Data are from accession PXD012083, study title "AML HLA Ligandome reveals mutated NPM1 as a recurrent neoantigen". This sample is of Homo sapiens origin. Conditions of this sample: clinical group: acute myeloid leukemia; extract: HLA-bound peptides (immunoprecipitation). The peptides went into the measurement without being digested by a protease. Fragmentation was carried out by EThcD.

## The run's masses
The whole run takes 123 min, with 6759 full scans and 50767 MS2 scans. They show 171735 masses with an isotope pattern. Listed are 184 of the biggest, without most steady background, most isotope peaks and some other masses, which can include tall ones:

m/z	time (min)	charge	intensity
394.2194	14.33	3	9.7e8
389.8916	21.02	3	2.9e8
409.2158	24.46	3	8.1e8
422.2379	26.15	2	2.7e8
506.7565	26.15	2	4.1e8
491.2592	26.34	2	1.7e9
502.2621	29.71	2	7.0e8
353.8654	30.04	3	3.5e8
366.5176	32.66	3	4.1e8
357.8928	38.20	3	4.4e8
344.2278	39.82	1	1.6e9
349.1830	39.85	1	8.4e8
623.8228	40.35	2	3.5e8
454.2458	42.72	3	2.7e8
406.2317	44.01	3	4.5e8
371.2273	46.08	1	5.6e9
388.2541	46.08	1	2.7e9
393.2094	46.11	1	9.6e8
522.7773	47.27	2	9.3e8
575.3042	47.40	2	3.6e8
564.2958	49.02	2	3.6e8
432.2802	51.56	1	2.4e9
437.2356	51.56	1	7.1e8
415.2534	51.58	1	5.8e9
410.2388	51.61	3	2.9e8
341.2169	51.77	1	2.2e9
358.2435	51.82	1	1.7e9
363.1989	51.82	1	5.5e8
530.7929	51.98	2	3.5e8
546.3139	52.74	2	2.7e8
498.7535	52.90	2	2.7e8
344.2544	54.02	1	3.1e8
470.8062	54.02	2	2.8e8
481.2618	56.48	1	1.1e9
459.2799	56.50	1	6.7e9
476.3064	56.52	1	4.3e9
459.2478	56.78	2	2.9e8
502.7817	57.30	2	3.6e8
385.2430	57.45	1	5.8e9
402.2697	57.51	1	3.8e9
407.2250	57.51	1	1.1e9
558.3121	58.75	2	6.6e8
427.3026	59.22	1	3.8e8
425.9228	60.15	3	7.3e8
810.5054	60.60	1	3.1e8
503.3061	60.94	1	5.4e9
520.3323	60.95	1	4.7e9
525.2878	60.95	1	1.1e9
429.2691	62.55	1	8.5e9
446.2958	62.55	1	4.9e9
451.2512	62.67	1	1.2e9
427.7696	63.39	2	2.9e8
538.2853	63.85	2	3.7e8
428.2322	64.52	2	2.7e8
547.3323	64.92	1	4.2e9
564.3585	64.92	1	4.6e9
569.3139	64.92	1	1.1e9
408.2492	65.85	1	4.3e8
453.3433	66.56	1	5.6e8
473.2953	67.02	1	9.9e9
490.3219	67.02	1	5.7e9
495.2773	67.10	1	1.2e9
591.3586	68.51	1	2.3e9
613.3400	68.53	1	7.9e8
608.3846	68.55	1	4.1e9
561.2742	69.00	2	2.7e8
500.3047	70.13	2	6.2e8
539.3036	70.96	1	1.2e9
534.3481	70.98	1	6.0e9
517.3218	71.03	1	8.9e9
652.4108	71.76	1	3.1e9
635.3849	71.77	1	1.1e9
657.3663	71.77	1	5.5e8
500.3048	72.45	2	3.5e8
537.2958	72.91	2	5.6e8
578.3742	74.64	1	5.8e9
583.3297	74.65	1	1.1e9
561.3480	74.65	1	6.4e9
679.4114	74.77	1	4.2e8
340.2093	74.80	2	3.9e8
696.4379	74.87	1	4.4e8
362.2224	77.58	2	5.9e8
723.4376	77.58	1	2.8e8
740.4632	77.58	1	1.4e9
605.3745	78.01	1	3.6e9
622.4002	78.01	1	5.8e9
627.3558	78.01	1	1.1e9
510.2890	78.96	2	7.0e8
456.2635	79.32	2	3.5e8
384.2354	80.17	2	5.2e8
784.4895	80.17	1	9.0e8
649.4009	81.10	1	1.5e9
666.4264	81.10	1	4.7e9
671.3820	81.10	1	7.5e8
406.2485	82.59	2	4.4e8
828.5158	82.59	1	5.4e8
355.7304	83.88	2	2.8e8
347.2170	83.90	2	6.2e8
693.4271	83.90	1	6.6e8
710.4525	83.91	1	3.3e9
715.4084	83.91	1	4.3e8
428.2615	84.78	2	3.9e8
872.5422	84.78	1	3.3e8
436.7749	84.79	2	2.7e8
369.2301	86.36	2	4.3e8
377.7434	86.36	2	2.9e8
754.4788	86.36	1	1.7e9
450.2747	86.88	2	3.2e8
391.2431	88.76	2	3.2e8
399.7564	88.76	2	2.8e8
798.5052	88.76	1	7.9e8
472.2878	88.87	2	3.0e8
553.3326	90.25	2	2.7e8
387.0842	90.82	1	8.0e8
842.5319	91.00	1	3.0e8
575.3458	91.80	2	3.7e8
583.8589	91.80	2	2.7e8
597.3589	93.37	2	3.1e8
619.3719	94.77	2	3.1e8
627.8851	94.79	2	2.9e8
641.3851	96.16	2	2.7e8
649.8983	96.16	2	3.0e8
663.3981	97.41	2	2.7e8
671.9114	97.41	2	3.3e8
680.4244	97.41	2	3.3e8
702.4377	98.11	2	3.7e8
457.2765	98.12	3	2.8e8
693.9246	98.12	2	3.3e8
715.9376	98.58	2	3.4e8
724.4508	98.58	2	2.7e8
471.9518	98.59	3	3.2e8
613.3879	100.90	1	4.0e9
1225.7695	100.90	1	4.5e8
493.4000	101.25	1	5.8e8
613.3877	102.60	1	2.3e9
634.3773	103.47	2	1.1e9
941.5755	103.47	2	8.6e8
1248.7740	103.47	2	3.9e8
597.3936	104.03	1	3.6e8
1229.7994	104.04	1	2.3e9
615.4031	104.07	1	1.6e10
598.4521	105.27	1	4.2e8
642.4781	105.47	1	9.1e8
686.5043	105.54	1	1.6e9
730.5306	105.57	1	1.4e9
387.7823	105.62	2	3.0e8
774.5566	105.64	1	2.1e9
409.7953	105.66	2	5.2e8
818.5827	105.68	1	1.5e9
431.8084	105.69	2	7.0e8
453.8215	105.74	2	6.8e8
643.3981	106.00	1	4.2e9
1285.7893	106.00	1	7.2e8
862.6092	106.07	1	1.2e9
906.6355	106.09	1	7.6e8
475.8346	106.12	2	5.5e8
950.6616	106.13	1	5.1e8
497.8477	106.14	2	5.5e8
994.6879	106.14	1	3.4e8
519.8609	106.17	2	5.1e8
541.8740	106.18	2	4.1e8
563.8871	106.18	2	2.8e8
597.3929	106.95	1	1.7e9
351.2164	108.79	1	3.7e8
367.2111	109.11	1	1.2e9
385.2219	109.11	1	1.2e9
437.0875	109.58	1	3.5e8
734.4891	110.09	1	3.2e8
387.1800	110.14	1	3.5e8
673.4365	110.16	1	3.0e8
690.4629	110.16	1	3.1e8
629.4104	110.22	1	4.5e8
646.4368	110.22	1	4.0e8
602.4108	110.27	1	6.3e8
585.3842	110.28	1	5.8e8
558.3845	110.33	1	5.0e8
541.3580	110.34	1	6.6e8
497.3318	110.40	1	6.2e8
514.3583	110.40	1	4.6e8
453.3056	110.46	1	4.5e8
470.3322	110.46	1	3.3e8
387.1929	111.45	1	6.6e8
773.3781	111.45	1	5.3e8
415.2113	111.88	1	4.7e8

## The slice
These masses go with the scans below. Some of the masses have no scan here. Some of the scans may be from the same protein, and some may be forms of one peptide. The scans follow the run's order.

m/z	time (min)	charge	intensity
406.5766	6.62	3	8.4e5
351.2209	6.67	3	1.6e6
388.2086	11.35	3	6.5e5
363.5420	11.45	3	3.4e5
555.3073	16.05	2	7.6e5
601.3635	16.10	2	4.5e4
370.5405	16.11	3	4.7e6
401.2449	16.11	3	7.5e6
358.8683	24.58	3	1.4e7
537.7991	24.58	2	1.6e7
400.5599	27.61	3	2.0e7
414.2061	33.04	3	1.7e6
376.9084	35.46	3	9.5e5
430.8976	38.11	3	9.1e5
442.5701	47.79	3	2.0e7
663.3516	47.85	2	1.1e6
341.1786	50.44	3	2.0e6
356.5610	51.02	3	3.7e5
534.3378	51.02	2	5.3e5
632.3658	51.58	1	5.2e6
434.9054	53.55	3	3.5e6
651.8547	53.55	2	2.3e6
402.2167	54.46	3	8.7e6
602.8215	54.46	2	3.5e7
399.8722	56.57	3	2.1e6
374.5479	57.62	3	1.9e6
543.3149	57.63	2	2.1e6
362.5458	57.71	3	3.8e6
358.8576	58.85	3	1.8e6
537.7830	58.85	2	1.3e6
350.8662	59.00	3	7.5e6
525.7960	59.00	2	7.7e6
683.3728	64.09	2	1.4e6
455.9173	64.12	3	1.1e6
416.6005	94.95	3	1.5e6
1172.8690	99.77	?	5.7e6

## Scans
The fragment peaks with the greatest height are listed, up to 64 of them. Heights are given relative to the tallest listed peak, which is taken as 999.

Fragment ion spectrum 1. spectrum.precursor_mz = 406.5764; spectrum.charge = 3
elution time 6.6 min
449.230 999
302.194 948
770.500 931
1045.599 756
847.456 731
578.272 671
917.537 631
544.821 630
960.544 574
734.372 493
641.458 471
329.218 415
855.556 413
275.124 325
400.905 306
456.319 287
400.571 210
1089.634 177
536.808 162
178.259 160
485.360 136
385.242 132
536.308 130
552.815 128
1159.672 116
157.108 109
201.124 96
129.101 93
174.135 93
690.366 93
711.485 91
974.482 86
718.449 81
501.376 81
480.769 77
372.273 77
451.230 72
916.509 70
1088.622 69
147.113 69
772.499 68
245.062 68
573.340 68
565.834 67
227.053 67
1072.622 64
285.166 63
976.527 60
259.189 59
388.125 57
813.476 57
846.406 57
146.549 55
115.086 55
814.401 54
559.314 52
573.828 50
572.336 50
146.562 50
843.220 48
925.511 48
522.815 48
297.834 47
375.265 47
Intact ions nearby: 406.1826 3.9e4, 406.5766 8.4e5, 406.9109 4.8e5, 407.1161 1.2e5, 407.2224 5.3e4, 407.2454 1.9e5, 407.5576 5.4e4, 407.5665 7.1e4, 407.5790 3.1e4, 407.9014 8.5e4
Ranking:
1. RQM(ox)ERILKK	99%
Fragment assignments: 129.101 = y1-H2O, 147.113 = y1, 174.135 = c1, 259.189 = z2, 285.166 = b2, 302.194 = c2, 372.273 = z3, 385.242 = prec-CH4SO+++, 400.571 = prec-H2O+++, 400.905 = prec-NH3+++, 449.230 = c3, 480.769 = c7++, 485.360 = z4, 501.376 = y4, 536.308 = b8++, 536.808 = b8++ iso1, 544.821 = c8++, 578.272 = c4, 641.458 = z5, 734.372 = c5, 770.500 = z6, 847.456 = c6, 917.537 = z7, 925.511 = b7-H2O, 960.544 = c7, 1045.599 = z8

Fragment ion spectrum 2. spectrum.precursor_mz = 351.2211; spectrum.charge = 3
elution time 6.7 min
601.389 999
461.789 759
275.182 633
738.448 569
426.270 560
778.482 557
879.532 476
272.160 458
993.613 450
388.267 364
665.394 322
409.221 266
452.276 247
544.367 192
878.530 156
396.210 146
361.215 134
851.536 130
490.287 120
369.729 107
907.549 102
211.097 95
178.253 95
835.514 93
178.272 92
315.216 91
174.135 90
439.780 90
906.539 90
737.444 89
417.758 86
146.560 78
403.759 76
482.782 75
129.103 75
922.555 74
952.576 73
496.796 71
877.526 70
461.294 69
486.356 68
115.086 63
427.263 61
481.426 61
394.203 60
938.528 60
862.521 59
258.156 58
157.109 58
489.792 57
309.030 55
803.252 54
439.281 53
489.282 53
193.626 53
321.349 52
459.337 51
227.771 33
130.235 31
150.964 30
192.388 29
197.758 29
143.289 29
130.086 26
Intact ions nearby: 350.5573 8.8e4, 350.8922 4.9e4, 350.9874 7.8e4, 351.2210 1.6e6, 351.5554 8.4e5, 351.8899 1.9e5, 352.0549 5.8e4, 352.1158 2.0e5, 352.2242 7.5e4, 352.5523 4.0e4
Ranking:
1. RTLRGHLAK	99%
Fragment assignments: 129.103 = y1-H2O, 130.086 = y1-NH3, 174.135 = c1, 258.156 = b2, 275.182 = c2, 315.216 = z3, 361.215 = b6++, 369.729 = c6++, 388.267 = c3, 417.758 = b7++, 426.270 = c7++, 452.276 = z4, 461.789 = c8++, 544.367 = c4, 601.389 = c5, 665.394 = z6, 737.444 = c6-H, 738.448 = c6, 778.482 = z7, 851.536 = c7, 878.530 = y8-NH3, 879.532 = z8

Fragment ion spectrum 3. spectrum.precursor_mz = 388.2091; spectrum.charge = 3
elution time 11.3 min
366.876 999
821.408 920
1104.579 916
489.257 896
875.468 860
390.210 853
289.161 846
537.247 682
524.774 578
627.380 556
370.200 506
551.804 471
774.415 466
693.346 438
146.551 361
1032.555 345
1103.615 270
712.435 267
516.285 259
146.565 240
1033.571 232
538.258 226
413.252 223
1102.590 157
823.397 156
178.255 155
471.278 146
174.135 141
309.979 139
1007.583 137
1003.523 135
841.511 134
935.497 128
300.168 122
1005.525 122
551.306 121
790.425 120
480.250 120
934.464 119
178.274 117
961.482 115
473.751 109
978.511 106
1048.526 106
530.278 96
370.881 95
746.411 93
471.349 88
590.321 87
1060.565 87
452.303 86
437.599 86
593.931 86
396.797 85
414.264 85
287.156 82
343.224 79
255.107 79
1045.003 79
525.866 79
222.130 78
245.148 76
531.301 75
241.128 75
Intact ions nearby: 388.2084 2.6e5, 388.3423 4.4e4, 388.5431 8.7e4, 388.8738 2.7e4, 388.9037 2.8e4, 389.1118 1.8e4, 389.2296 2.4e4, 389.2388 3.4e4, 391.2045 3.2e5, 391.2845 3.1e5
Ranking:
1. DRTM(ox)RQRAL	99%
Fragment assignments: 255.107 = b2-NH3, 289.161 = c2, 343.224 = z3, 366.876 = prec-CH4SO+++, 390.210 = c3, 471.278 = z4, 489.257 = c7++, 516.285 = z8++, 524.774 = c8++, 537.247 = c4, 627.380 = z5, 693.346 = c5, 774.415 = z6, 821.408 = c6, 875.468 = z7

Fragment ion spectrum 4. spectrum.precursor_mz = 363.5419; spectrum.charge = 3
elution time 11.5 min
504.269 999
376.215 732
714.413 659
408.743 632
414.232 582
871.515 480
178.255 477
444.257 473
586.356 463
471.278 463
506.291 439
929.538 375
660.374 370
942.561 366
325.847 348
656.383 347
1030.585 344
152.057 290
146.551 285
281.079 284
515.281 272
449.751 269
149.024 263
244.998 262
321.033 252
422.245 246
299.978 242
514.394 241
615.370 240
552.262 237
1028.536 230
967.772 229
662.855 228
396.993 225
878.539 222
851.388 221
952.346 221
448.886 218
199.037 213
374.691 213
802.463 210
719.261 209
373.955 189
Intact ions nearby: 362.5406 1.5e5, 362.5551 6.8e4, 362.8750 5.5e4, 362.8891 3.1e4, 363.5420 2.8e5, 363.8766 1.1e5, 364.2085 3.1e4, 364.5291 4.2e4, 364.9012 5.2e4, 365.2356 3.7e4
Ranking:
1. MARQRRASL	99%
Fragment assignments: 376.215 = c3, 408.743 = c6++, 444.257 = c7++, 471.278 = z8++, 504.269 = c4, 586.356 = z5, 660.374 = c5, 714.413 = z6, 942.561 = z8+H

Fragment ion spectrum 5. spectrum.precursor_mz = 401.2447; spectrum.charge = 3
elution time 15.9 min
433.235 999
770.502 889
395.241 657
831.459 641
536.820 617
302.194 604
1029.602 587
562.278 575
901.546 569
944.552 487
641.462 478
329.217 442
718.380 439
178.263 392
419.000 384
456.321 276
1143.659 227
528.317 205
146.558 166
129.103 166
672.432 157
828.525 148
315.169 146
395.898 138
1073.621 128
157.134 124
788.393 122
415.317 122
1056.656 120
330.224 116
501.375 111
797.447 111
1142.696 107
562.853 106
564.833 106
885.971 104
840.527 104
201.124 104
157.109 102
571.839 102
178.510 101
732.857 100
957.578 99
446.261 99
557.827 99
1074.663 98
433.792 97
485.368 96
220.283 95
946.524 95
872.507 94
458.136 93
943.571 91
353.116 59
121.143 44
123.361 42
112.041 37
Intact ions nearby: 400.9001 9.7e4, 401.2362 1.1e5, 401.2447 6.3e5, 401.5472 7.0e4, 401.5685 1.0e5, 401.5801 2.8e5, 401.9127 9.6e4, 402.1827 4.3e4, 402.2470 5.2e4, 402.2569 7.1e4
Compared with scan 1, the neutral mass is about 16.00 Da lighter. Shared peaks include scan 1's c2, y4, z5 and z6. Shifted by that mass, divided by the ion's charge: that scan's b8++ to 528.317, c3 to 433.235, c4 to 562.278, c5 to 718.380, c6 to 831.459.
Ranking:
1. RQMERILKK	99%
Fragment assignments: 129.103 = y1-H2O, 302.194 = c2, 395.241 = prec-H2O+++, 433.235 = c3, 501.375 = y4, 528.317 = b8++, 536.820 = c8++, 562.278 = c4, 641.462 = z5, 718.380 = c5, 770.502 = z6, 831.459 = c6, 901.546 = z7, 944.552 = c7, 1029.602 = z8

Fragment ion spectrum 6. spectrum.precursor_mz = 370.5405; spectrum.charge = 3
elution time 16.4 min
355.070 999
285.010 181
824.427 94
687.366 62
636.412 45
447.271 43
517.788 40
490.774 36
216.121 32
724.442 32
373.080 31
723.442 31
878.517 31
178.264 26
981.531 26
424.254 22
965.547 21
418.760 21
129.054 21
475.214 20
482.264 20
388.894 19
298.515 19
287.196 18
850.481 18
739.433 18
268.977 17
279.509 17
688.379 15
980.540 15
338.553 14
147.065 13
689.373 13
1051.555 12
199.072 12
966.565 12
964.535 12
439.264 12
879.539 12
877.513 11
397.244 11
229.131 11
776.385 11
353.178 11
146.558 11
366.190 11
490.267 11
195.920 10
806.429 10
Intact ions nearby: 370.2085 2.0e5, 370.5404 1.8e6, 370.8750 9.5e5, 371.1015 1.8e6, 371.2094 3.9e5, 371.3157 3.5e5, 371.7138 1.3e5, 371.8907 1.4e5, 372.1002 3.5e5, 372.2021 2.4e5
Ranking:
1. ESGPSIVHRK	99%
Fragment assignments: 199.072 = b2-H2O, 279.509 = y7+++, 287.196 = z2, 298.515 = y8+++, 397.244 = int(PSIV), 418.760 = y7++, 424.254 = z3, 439.264 = z8++, 447.271 = y8++, 475.214 = c5, 490.774 = c9++, 636.412 = z5, 687.366 = c7, 723.442 = z6, 824.427 = c8, 877.513 = z8, 878.517 = z8+H, 964.535 = z9, 980.540 = c9

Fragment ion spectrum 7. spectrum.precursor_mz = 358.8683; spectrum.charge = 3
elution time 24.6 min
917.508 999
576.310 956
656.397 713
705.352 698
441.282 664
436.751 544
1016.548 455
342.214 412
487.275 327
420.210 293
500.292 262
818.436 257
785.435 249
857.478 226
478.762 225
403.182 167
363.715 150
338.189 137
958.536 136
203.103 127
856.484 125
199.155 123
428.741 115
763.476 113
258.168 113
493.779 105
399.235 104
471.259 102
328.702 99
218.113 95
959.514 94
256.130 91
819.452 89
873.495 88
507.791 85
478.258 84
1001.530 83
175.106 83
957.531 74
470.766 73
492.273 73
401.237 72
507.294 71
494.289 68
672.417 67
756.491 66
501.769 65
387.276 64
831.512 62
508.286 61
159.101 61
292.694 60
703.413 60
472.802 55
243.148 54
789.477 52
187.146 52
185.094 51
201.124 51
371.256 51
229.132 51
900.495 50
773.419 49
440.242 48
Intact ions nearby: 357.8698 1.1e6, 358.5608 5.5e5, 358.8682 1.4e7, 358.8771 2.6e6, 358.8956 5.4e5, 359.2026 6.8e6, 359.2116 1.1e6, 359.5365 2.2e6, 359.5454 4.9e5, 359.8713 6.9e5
Ranking:
1. TTAEREIVR	99%
Fragment assignments: 159.101 = z1, 175.106 = a2, 185.094 = b2-H2O, 203.103 = b2, 256.130 = b3-H2O, 258.168 = z2, 328.702 = z5++, 371.256 = z3, 387.276 = y3, 399.235 = int(REI), 401.237 = y6++, 403.182 = b4, 420.210 = c4, 428.741 = z7++, 436.751 = y7++, 478.762 = y8-NH3++, 487.275 = y8++, 500.292 = z4, 576.310 = c5, 656.397 = z5, 672.417 = y5, 705.352 = c6, 785.435 = z6, 818.436 = c7, 856.484 = z7, 857.478 = z7+H, 917.508 = c8, 957.531 = z8, 958.536 = z8+H

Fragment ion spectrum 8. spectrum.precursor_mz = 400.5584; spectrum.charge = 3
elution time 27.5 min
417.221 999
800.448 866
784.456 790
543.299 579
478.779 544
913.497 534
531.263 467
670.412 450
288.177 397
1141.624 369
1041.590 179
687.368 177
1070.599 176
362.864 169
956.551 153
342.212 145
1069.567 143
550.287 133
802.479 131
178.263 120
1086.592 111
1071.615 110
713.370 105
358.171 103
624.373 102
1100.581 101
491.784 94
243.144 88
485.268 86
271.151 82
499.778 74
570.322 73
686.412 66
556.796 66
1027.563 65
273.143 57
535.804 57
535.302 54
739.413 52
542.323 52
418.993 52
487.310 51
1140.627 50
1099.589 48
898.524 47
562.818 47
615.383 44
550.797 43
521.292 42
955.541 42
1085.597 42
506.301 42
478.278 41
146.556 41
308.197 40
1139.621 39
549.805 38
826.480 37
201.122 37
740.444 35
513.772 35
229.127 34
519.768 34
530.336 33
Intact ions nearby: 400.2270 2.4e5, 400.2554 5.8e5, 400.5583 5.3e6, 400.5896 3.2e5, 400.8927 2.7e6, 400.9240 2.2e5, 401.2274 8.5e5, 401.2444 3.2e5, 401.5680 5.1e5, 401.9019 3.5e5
Ranking:
1. NRENRIREL	99%
Fragment assignments: 271.151 = b2, 288.177 = c2, 417.221 = c3, 478.779 = c7++, 531.263 = c4, 535.302 = z8++, 535.804 = z8++ iso1, 543.299 = c8++, 670.412 = z5, 687.368 = c5, 784.456 = z6, 800.448 = c6, 913.497 = z7, 955.541 = c7-H, 956.551 = c7

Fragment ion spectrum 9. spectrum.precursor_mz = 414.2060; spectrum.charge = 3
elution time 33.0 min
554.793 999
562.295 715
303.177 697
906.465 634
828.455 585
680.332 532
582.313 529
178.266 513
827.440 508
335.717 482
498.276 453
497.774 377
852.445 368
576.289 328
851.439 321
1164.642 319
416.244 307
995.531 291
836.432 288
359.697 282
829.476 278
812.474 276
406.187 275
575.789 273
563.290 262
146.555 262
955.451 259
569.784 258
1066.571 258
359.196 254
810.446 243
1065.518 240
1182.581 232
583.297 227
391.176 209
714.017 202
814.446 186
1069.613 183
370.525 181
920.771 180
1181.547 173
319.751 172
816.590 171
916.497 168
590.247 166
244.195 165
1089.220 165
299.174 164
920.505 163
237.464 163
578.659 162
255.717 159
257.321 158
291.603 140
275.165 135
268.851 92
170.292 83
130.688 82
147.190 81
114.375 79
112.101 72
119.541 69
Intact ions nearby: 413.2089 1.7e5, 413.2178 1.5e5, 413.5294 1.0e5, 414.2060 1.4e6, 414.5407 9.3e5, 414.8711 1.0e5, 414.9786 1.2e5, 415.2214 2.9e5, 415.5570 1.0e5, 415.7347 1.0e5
Ranking:
1. ERCRRIYNM	99%
Fragment assignments: 303.177 = c2, 359.697 = c5++, 406.187 = c3, 416.244 = c6++, 497.774 = c7++, 498.276 = c7++ iso1, 554.793 = c8++, 562.295 = c4, 680.332 = z5, 814.446 = b6, 836.432 = z6, 852.445 = y6, 955.451 = y7

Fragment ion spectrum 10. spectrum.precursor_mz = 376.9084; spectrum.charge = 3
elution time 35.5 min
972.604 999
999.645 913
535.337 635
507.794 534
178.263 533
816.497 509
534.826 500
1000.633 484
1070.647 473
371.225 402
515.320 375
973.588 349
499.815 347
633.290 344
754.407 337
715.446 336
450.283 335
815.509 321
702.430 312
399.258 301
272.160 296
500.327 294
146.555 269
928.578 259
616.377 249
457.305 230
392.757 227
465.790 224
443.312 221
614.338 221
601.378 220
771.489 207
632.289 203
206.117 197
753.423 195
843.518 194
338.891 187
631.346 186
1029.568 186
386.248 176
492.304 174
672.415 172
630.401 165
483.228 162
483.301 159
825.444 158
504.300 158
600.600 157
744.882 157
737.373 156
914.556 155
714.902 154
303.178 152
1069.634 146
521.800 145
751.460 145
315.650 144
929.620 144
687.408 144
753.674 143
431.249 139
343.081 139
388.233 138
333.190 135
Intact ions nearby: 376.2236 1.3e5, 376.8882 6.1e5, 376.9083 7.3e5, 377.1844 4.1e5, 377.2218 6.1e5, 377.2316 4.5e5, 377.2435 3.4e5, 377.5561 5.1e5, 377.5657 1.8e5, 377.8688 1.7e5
Ranking:
1. VVARGTTILAK	99%
Fragment assignments: 371.225 = prec-NH3+++, 399.258 = int(TILA), 443.312 = c4, 465.790 = y9++, 483.301 = b5, 500.327 = c5, 515.320 = y10++, 601.378 = c6, 630.401 = z6, 687.408 = z7, 702.430 = c7, 815.509 = c8, 843.518 = z8, 914.556 = z9, 928.578 = c9, 999.645 = c10

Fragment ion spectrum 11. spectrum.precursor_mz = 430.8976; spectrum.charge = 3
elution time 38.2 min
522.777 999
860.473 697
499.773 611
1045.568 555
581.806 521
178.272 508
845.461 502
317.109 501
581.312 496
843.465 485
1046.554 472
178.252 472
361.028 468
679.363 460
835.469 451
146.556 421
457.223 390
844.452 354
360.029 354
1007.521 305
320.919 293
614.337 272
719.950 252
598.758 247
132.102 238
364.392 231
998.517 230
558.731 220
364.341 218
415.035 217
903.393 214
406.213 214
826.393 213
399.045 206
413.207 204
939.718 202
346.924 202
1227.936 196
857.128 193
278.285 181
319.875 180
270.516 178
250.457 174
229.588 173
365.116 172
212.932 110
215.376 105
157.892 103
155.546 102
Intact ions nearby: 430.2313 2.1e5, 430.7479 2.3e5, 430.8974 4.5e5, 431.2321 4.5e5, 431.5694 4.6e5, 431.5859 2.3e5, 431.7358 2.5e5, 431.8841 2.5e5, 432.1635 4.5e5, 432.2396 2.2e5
Ranking:
1. VMFQRRYYK	95%
Fragment assignments: 457.223 = z3, 499.773 = c7++, 522.777 = z7++, 581.312 = c8++, 679.363 = c5, 835.469 = c6, 998.517 = c7

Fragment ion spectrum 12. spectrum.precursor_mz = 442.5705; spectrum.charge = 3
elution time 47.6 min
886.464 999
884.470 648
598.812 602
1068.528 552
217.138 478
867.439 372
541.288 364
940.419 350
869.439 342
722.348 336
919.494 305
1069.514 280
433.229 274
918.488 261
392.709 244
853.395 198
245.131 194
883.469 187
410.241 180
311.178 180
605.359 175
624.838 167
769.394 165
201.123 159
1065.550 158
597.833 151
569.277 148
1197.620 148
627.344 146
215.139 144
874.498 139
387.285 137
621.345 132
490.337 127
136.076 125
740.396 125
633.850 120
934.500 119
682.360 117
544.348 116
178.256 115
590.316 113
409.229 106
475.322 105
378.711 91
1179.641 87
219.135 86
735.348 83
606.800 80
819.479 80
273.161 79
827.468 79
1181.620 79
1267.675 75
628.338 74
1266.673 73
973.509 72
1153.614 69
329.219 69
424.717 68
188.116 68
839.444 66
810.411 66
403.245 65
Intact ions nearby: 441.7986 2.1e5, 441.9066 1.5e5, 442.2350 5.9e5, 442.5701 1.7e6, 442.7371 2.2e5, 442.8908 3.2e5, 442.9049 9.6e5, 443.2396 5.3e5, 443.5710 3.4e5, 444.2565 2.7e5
Ranking:
1. MIFDPTMSKKK	99%
Fragment assignments: 217.138 = a2, 245.131 = b2, 387.285 = z3, 409.229 = c3, 410.241 = y7++, 475.322 = z4+H, 490.337 = y4, 541.288 = y9++, 597.833 = y10++, 598.812 = c10++, 605.359 = z5, 722.348 = c6, 819.479 = y7, 853.395 = c7, 918.488 = z8, 919.494 = z8+H, 934.500 = y8, 940.419 = c8, 1065.550 = z9, 1068.528 = c9, 1179.641 = z10+H

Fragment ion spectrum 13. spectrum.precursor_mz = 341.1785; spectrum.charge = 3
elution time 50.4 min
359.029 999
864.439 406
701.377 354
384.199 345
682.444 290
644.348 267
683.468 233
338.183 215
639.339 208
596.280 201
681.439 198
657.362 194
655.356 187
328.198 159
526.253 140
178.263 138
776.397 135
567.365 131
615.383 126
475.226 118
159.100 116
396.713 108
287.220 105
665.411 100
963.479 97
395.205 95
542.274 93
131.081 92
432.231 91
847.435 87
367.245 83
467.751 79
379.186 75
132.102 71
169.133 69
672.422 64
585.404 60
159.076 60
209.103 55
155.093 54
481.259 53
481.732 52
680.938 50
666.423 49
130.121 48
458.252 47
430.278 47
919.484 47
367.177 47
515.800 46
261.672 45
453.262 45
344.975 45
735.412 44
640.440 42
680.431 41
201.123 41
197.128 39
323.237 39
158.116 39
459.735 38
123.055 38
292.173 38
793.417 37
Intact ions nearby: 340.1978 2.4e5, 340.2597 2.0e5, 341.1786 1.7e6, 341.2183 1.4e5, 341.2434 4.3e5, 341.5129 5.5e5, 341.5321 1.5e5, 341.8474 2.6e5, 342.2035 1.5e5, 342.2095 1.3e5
Ranking:
1. SAAHLFGYR	99%
Fragment assignments: 131.081 = a2, 159.076 = b2, 159.100 = z1, 209.103 = int(AH), 338.183 = y2, 367.177 = b4, 379.186 = z3, 384.199 = c4, 395.205 = y3, 396.713 = y6++, 432.231 = y7++, 459.735 = z8++, 467.751 = y8++, 526.253 = z4, 542.274 = y4, 639.339 = z5, 644.348 = c6, 655.356 = y5, 701.377 = c7, 776.397 = z6, 847.435 = z7, 864.439 = c8, 919.484 = z8+H

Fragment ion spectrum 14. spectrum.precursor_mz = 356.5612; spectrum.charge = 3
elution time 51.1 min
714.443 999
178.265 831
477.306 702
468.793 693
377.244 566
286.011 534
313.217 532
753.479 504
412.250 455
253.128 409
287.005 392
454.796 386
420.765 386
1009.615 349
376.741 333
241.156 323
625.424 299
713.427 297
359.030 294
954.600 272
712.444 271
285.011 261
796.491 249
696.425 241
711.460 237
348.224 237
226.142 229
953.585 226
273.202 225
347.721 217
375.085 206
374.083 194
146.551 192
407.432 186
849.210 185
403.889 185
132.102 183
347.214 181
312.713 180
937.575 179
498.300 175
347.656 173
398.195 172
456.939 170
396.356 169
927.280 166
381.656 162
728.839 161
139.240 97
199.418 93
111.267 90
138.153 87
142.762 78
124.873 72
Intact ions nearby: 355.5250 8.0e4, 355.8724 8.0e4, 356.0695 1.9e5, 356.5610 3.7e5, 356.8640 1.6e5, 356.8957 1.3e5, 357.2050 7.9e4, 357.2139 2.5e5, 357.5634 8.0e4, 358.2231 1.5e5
Ranking:
1. VRVPRQSLL	99%
Fragment assignments: 132.102 = y1, 273.202 = c2, 313.217 = c5++, 377.244 = c6++, 412.250 = b7++, 420.765 = c7++, 468.793 = b8++, 477.306 = c8++, 625.424 = c5, 713.427 = y6, 753.479 = c6, 796.491 = z7, 953.585 = c8

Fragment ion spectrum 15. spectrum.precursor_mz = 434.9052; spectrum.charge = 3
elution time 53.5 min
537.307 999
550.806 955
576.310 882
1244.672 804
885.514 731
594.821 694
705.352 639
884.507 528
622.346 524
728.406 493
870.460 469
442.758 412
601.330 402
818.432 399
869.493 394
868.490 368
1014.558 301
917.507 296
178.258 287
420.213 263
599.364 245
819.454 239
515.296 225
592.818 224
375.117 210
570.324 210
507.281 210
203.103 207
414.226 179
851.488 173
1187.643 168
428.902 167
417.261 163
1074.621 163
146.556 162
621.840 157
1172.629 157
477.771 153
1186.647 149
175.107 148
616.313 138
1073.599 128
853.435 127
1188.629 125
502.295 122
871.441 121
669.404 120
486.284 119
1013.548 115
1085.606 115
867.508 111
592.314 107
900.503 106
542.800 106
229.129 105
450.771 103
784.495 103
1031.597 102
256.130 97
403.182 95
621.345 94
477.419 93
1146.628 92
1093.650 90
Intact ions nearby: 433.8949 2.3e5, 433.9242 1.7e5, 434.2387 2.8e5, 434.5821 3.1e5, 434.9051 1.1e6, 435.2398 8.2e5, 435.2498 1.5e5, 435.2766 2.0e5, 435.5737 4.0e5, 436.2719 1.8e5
Against scan 7, this peptide measures about 228.11 Da heavier. Shared peaks include scan 7's b2, b4, c4, c5, c6, c7 and c8. Shifted by that mass, divided by the ion's charge: scan 7's y6++ to 515.296 (y8++ here), y7++ to 550.806 (y9++ here), y8++ to 601.330 (y10++ here), z2 to 486.284 (z4 here), z3 to 599.364 (z5 here).
Ranking:
1. TTAEREIVRDI	99%
Fragment assignments: 175.107 = a2, 203.103 = b2, 256.130 = b3-H2O, 403.182 = b4, 420.213 = c4, 428.902 = prec-H2O+++, 442.758 = z7++, 450.771 = y7++, 486.284 = z4, 502.295 = y4, 507.281 = z8++, 515.296 = y8++, 537.307 = c9++, 542.800 = z9++, 550.806 = y9++, 576.310 = c5, 592.818 = y10-NH3++, 594.821 = c10++, 599.364 = z5, 601.330 = y10++, 705.352 = c6, 728.406 = z6, 818.432 = c7, 884.507 = z7, 885.514 = z7+H, 917.507 = c8, 1013.548 = z8, 1014.558 = z8+H, 1073.599 = c9, 1186.647 = z10+H, 1187.643 = z10+H iso1, 1188.629 = c10

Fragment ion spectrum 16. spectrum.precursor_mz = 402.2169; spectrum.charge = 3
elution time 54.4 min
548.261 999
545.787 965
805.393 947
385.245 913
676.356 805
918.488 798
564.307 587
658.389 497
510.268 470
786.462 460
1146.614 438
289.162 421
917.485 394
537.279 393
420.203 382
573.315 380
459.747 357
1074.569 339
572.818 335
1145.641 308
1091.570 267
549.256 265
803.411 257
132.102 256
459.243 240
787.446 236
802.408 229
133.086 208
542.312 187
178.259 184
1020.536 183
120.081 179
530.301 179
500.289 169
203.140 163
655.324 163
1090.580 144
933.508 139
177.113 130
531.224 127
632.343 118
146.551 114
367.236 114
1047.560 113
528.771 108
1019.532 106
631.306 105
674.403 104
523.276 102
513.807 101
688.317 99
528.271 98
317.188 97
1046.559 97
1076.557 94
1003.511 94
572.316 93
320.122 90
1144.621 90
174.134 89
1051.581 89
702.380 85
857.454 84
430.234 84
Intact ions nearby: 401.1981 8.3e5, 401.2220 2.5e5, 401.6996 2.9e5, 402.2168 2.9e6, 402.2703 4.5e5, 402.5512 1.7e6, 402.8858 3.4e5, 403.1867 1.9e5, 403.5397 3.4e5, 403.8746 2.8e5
Ranking:
1. DRMQKEITAL	99%
Fragment assignments: 132.102 = y1, 203.140 = y2, 289.162 = c2, 420.203 = c3, 459.243 = z8++, 459.747 = c7++, 510.268 = c8++, 528.271 = b9-H2O++, 528.771 = b9-NH3++, 530.301 = z5, 531.224 = b4, 537.279 = b9++, 545.787 = c9++, 548.261 = c4, 658.389 = z6, 674.403 = y6, 676.356 = c5, 786.462 = z7, 805.393 = c6, 917.485 = z8, 918.488 = c7, 933.508 = y8, 1019.532 = c8, 1090.580 = c9

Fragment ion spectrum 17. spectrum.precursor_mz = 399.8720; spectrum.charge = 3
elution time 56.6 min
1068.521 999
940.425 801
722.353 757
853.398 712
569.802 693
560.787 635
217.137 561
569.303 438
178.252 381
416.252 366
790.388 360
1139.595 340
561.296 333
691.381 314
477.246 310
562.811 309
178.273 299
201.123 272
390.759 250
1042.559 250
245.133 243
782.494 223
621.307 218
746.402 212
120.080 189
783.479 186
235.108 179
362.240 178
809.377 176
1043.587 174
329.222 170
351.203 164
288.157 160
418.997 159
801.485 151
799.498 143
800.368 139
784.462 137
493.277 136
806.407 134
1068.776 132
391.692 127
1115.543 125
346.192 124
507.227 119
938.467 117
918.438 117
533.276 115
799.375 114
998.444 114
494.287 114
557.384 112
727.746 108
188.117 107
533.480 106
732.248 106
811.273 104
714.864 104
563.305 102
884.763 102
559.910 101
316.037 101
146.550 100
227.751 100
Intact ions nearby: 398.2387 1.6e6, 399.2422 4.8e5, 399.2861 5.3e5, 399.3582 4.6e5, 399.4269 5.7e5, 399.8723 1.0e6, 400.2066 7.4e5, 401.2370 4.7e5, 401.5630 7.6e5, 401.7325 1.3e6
Relative to scan 12, the neutral mass is about 128.10 Da lighter. Recurring here: scan 12's b2, c6, c7, c8 and c9. Moved by the same mass, divided by the ion's charge: that scan's y4 to 362.240 (y3 here), y7 to 691.381 (y6 here), y7++ to 346.192 (y6++ here), y8 to 806.407 (y7 here), y9++ to 477.246 (y8++ here).
Ranking:
1. MIFDPTMSKK	99%
Fragment assignments: 120.080 = imm(F), 217.137 = a2, 245.133 = b2, 346.192 = y6++, 362.240 = y3, 477.246 = y8++, 493.277 = y4, 507.227 = b4, 621.307 = c5, 691.381 = y6, 722.353 = c6, 790.388 = z7, 806.407 = y7, 853.398 = c7, 938.467 = z8+H, 940.425 = c8, 1068.521 = c9

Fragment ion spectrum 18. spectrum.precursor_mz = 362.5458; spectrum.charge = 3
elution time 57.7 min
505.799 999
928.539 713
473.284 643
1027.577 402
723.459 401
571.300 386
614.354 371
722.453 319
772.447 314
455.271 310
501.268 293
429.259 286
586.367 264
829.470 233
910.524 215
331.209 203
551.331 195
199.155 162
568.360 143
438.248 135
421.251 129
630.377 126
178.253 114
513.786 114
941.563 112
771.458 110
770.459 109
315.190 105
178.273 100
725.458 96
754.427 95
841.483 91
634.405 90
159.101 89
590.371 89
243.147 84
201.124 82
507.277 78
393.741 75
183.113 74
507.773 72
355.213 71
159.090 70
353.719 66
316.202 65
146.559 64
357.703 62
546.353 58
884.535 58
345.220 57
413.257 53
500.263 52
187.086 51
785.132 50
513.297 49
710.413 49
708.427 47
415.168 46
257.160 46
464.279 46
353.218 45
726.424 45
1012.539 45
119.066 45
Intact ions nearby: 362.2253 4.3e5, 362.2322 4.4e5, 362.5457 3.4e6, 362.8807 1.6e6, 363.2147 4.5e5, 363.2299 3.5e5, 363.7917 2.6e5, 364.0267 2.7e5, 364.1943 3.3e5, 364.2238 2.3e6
Ranking:
1. EVARLWGVR	99%
Fragment assignments: 159.090 = imm(W), 159.101 = z1, 201.124 = a2, 257.160 = y2-NH3, 315.190 = z3, 331.209 = y3, 393.741 = y6++, 421.251 = z7++, 429.259 = y7++, 438.248 = b4-H2O, 473.284 = c4, 500.263 = y4-NH3, 501.268 = z4, 513.297 = int(RLWG), 551.331 = b5-H2O, 586.367 = c5, 614.354 = z5, 630.377 = y5, 770.459 = z6, 772.447 = c6, 829.470 = c7, 928.539 = c8, 941.563 = z8+H

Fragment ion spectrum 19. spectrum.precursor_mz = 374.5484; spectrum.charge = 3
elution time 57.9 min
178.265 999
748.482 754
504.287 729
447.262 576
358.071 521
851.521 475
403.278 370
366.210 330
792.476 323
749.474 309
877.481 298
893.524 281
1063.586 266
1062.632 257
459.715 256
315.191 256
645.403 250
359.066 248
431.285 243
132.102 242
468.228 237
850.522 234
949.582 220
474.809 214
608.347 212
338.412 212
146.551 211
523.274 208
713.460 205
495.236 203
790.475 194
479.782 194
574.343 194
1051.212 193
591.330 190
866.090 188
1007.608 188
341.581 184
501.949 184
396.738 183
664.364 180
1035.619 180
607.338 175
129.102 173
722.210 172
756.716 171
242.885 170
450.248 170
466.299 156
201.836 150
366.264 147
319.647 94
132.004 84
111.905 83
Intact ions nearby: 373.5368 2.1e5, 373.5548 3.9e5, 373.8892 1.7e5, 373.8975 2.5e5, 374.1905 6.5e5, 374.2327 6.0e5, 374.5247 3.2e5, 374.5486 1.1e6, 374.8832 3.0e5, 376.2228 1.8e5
Ranking:
1. KTREIFTNL	99%
Fragment assignments: 132.102 = y1, 396.738 = c6++, 403.278 = c3, 447.262 = c7++, 504.287 = c8++, 591.330 = z5, 607.338 = y5, 645.403 = c5, 792.476 = c6, 877.481 = z7+H, 893.524 = c7

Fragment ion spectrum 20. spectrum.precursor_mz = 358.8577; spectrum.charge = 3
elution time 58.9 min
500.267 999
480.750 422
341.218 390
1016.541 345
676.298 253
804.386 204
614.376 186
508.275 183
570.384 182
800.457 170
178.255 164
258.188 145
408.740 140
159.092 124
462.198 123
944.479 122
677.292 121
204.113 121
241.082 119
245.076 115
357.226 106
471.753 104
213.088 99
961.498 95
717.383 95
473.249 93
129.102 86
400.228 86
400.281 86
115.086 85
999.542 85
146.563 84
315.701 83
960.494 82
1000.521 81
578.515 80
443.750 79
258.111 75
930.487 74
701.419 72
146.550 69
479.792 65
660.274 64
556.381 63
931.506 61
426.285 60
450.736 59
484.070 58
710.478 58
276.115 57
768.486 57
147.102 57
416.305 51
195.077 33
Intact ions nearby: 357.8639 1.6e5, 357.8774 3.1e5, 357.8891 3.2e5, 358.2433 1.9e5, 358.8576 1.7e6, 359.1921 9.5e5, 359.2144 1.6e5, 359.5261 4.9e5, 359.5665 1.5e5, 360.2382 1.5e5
Ranking:
1. EEWDVKRL	99%
Fragment assignments: 159.092 = imm(W), 241.082 = b2-H2O, 258.188 = y4++, 276.115 = c2, 315.701 = y5++, 400.228 = y6-NH3++, 400.281 = z3, 408.740 = y6++, 416.305 = y3, 462.198 = c3, 480.750 = c7++, 614.376 = z5, 676.298 = c5, 800.457 = z6, 804.386 = c6, 960.494 = c7, 961.498 = c7 iso1

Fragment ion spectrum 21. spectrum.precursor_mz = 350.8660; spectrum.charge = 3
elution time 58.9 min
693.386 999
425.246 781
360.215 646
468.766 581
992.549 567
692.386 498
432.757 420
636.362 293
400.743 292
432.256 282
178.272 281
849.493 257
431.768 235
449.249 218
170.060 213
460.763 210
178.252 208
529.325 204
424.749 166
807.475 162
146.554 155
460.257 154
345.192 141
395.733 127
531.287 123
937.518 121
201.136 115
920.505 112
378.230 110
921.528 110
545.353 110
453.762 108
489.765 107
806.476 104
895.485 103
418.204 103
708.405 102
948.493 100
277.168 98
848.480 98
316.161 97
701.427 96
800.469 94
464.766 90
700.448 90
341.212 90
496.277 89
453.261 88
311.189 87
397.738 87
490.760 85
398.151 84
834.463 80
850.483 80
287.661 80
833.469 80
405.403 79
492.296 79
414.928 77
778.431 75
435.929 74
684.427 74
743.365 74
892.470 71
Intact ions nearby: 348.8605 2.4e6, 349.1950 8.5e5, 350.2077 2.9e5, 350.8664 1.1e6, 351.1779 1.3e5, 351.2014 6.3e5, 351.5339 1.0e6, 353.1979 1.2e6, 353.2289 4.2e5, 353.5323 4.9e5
Ranking:
1. WRYIGRSL	99%
Fragment assignments: 345.192 = prec-NH3+++, 360.215 = c2, 424.749 = z7++, 425.246 = c6++, 432.256 = y4, 432.757 = y7++, 460.257 = b7++, 468.766 = c7++, 529.325 = z5, 636.362 = c4, 692.386 = z6, 693.386 = c5, 708.405 = y6, 848.480 = z7, 849.493 = c6

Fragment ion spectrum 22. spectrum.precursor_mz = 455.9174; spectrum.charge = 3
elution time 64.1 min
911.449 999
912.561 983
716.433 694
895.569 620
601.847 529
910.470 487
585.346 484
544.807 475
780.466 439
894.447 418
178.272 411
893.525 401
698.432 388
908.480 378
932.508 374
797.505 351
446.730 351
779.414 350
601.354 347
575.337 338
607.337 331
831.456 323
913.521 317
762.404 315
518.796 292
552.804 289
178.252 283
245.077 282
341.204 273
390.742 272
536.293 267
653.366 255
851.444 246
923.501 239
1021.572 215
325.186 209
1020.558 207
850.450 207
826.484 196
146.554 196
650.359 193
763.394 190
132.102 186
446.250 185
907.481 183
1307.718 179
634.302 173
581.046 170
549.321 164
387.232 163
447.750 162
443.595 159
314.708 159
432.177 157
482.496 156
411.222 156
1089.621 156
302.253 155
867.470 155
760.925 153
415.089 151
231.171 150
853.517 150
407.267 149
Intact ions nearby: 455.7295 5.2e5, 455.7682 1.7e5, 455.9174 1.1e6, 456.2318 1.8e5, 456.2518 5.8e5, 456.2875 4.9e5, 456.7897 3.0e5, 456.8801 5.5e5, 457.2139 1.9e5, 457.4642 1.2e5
Ranking:
1. DTILQKDTRLY	99%
Fragment assignments: 341.204 = b6-H2O++, 518.796 = y8++, 536.293 = z4, 544.807 = c9++, 575.337 = y9++, 601.354 = c10++, 716.433 = c6, 779.414 = z6, 831.456 = c7, 907.481 = z7, 908.480 = z7+H, 923.501 = y7, 932.508 = c8, 1020.558 = z8, 1021.572 = z8+H

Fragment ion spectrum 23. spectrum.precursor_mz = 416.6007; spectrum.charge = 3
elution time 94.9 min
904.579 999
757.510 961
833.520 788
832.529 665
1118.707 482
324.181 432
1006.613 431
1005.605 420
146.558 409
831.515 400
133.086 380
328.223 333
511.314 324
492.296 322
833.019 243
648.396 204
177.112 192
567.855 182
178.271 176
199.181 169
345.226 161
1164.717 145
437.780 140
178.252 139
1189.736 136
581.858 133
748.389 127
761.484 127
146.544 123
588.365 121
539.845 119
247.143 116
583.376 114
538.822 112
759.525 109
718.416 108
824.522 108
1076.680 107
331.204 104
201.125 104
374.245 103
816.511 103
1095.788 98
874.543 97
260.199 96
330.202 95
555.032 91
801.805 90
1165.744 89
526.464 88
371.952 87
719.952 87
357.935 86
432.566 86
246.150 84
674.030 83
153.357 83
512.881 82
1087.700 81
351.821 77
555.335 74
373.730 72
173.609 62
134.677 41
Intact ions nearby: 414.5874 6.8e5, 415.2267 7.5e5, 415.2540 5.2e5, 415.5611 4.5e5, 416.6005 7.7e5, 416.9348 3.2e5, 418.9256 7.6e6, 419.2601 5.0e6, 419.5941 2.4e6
Ranking:
1. ILFPLRFTLK	99%
Fragment assignments: 199.181 = a2, 246.150 = y4-NH3++, 260.199 = y2, 345.226 = z3, 374.245 = b3, 437.780 = y7++, 492.296 = z4, 511.314 = y8++, 567.855 = y9++, 648.396 = z5, 757.510 = c6, 761.484 = z6, 904.579 = c7, 1006.613 = z8+H, 1118.707 = c9

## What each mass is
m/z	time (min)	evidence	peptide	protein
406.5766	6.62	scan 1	RQM(ox)ERILKK	FAM32A
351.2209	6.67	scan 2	RTLRGHLAK	GNB2 (or a close relative)
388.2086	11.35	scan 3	DRTM(ox)RQRAL	PNP
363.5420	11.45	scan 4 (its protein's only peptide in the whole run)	MARQRRASL	HBP1 (rests on one peptide)
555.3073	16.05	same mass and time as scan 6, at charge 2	ESGPSIVHRK	ACTG1 (or a close relative)
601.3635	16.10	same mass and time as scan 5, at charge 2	RQMERILKK	FAM32A
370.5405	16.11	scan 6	ESGPSIVHRK	ACTG1 (or a close relative)
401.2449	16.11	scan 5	RQMERILKK	FAM32A
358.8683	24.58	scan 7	TTAEREIVR	ACTG1 (or a close relative)
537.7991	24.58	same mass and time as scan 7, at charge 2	TTAEREIVR	ACTG1 (or a close relative)
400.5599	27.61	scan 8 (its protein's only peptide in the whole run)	NRENRIREL	HOXA10 (or a close relative) (rests on one peptide)
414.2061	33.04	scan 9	ERCRRIYNM	MRPS21
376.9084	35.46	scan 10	VVARGTTILAK	VAMP7
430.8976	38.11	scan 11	VMFQRRYYK	SCD
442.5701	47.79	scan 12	MIFDPTMSKKK	EIF2S2
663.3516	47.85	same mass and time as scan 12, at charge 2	MIFDPTMSKKK	EIF2S2
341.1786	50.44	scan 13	SAAHLFGYR	SCD
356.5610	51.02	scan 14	VRVPRQSLL	ACOX3
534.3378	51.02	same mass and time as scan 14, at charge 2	VRVPRQSLL	ACOX3
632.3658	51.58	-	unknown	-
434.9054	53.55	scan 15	TTAEREIVRDI	ACTG1 (or a close relative)
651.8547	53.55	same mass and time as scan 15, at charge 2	TTAEREIVRDI	ACTG1 (or a close relative)
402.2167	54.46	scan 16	DRMQKEITAL	ACTG1 (or a close relative)
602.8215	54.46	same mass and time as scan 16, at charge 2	DRMQKEITAL	ACTG1 (or a close relative)
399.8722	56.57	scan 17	MIFDPTMSKK	EIF2S2
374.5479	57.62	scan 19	KTREIFTNL	DENND10 (or a close relative)
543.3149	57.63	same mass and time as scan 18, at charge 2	EVARLWGVR	ERF
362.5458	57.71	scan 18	EVARLWGVR	ERF
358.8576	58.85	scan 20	EEWDVKRL	NSMCE1
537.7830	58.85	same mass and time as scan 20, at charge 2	EEWDVKRL	NSMCE1
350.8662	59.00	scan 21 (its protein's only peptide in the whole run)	WRYIGRSL	FNTA (rests on one peptide)
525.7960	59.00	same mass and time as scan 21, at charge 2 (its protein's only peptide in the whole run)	WRYIGRSL	FNTA (rests on one peptide)
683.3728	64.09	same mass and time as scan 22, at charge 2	DTILQKDTRLY	EIF2S2
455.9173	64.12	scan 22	DTILQKDTRLY	EIF2S2
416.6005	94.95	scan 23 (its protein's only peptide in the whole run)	ILFPLRFTLK	TTI1 (rests on one peptide)
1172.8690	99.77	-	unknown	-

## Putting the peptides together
- Scans 6, 7, 15 and 16: 4 peptides of Actin, cytoplasmic 2 (ACTG1, P63261). These scans cover residues 202-212, 311-320 and 364-373 of its 375 residues. Each could also come from a close relative.
- Scans 11 and 13: 2 peptides of Stearoyl-CoA desaturase (SCD, O00767). These scans cover residues 211-219 and 266-274 of its 359 residues.
- Scans 12, 17 and 22: 3 peptides of Eukaryotic translation initiation factor 2 subunit 2 (EIF2S2, P20042). These scans cover residues 6-16 and 288-298 of its 333 residues.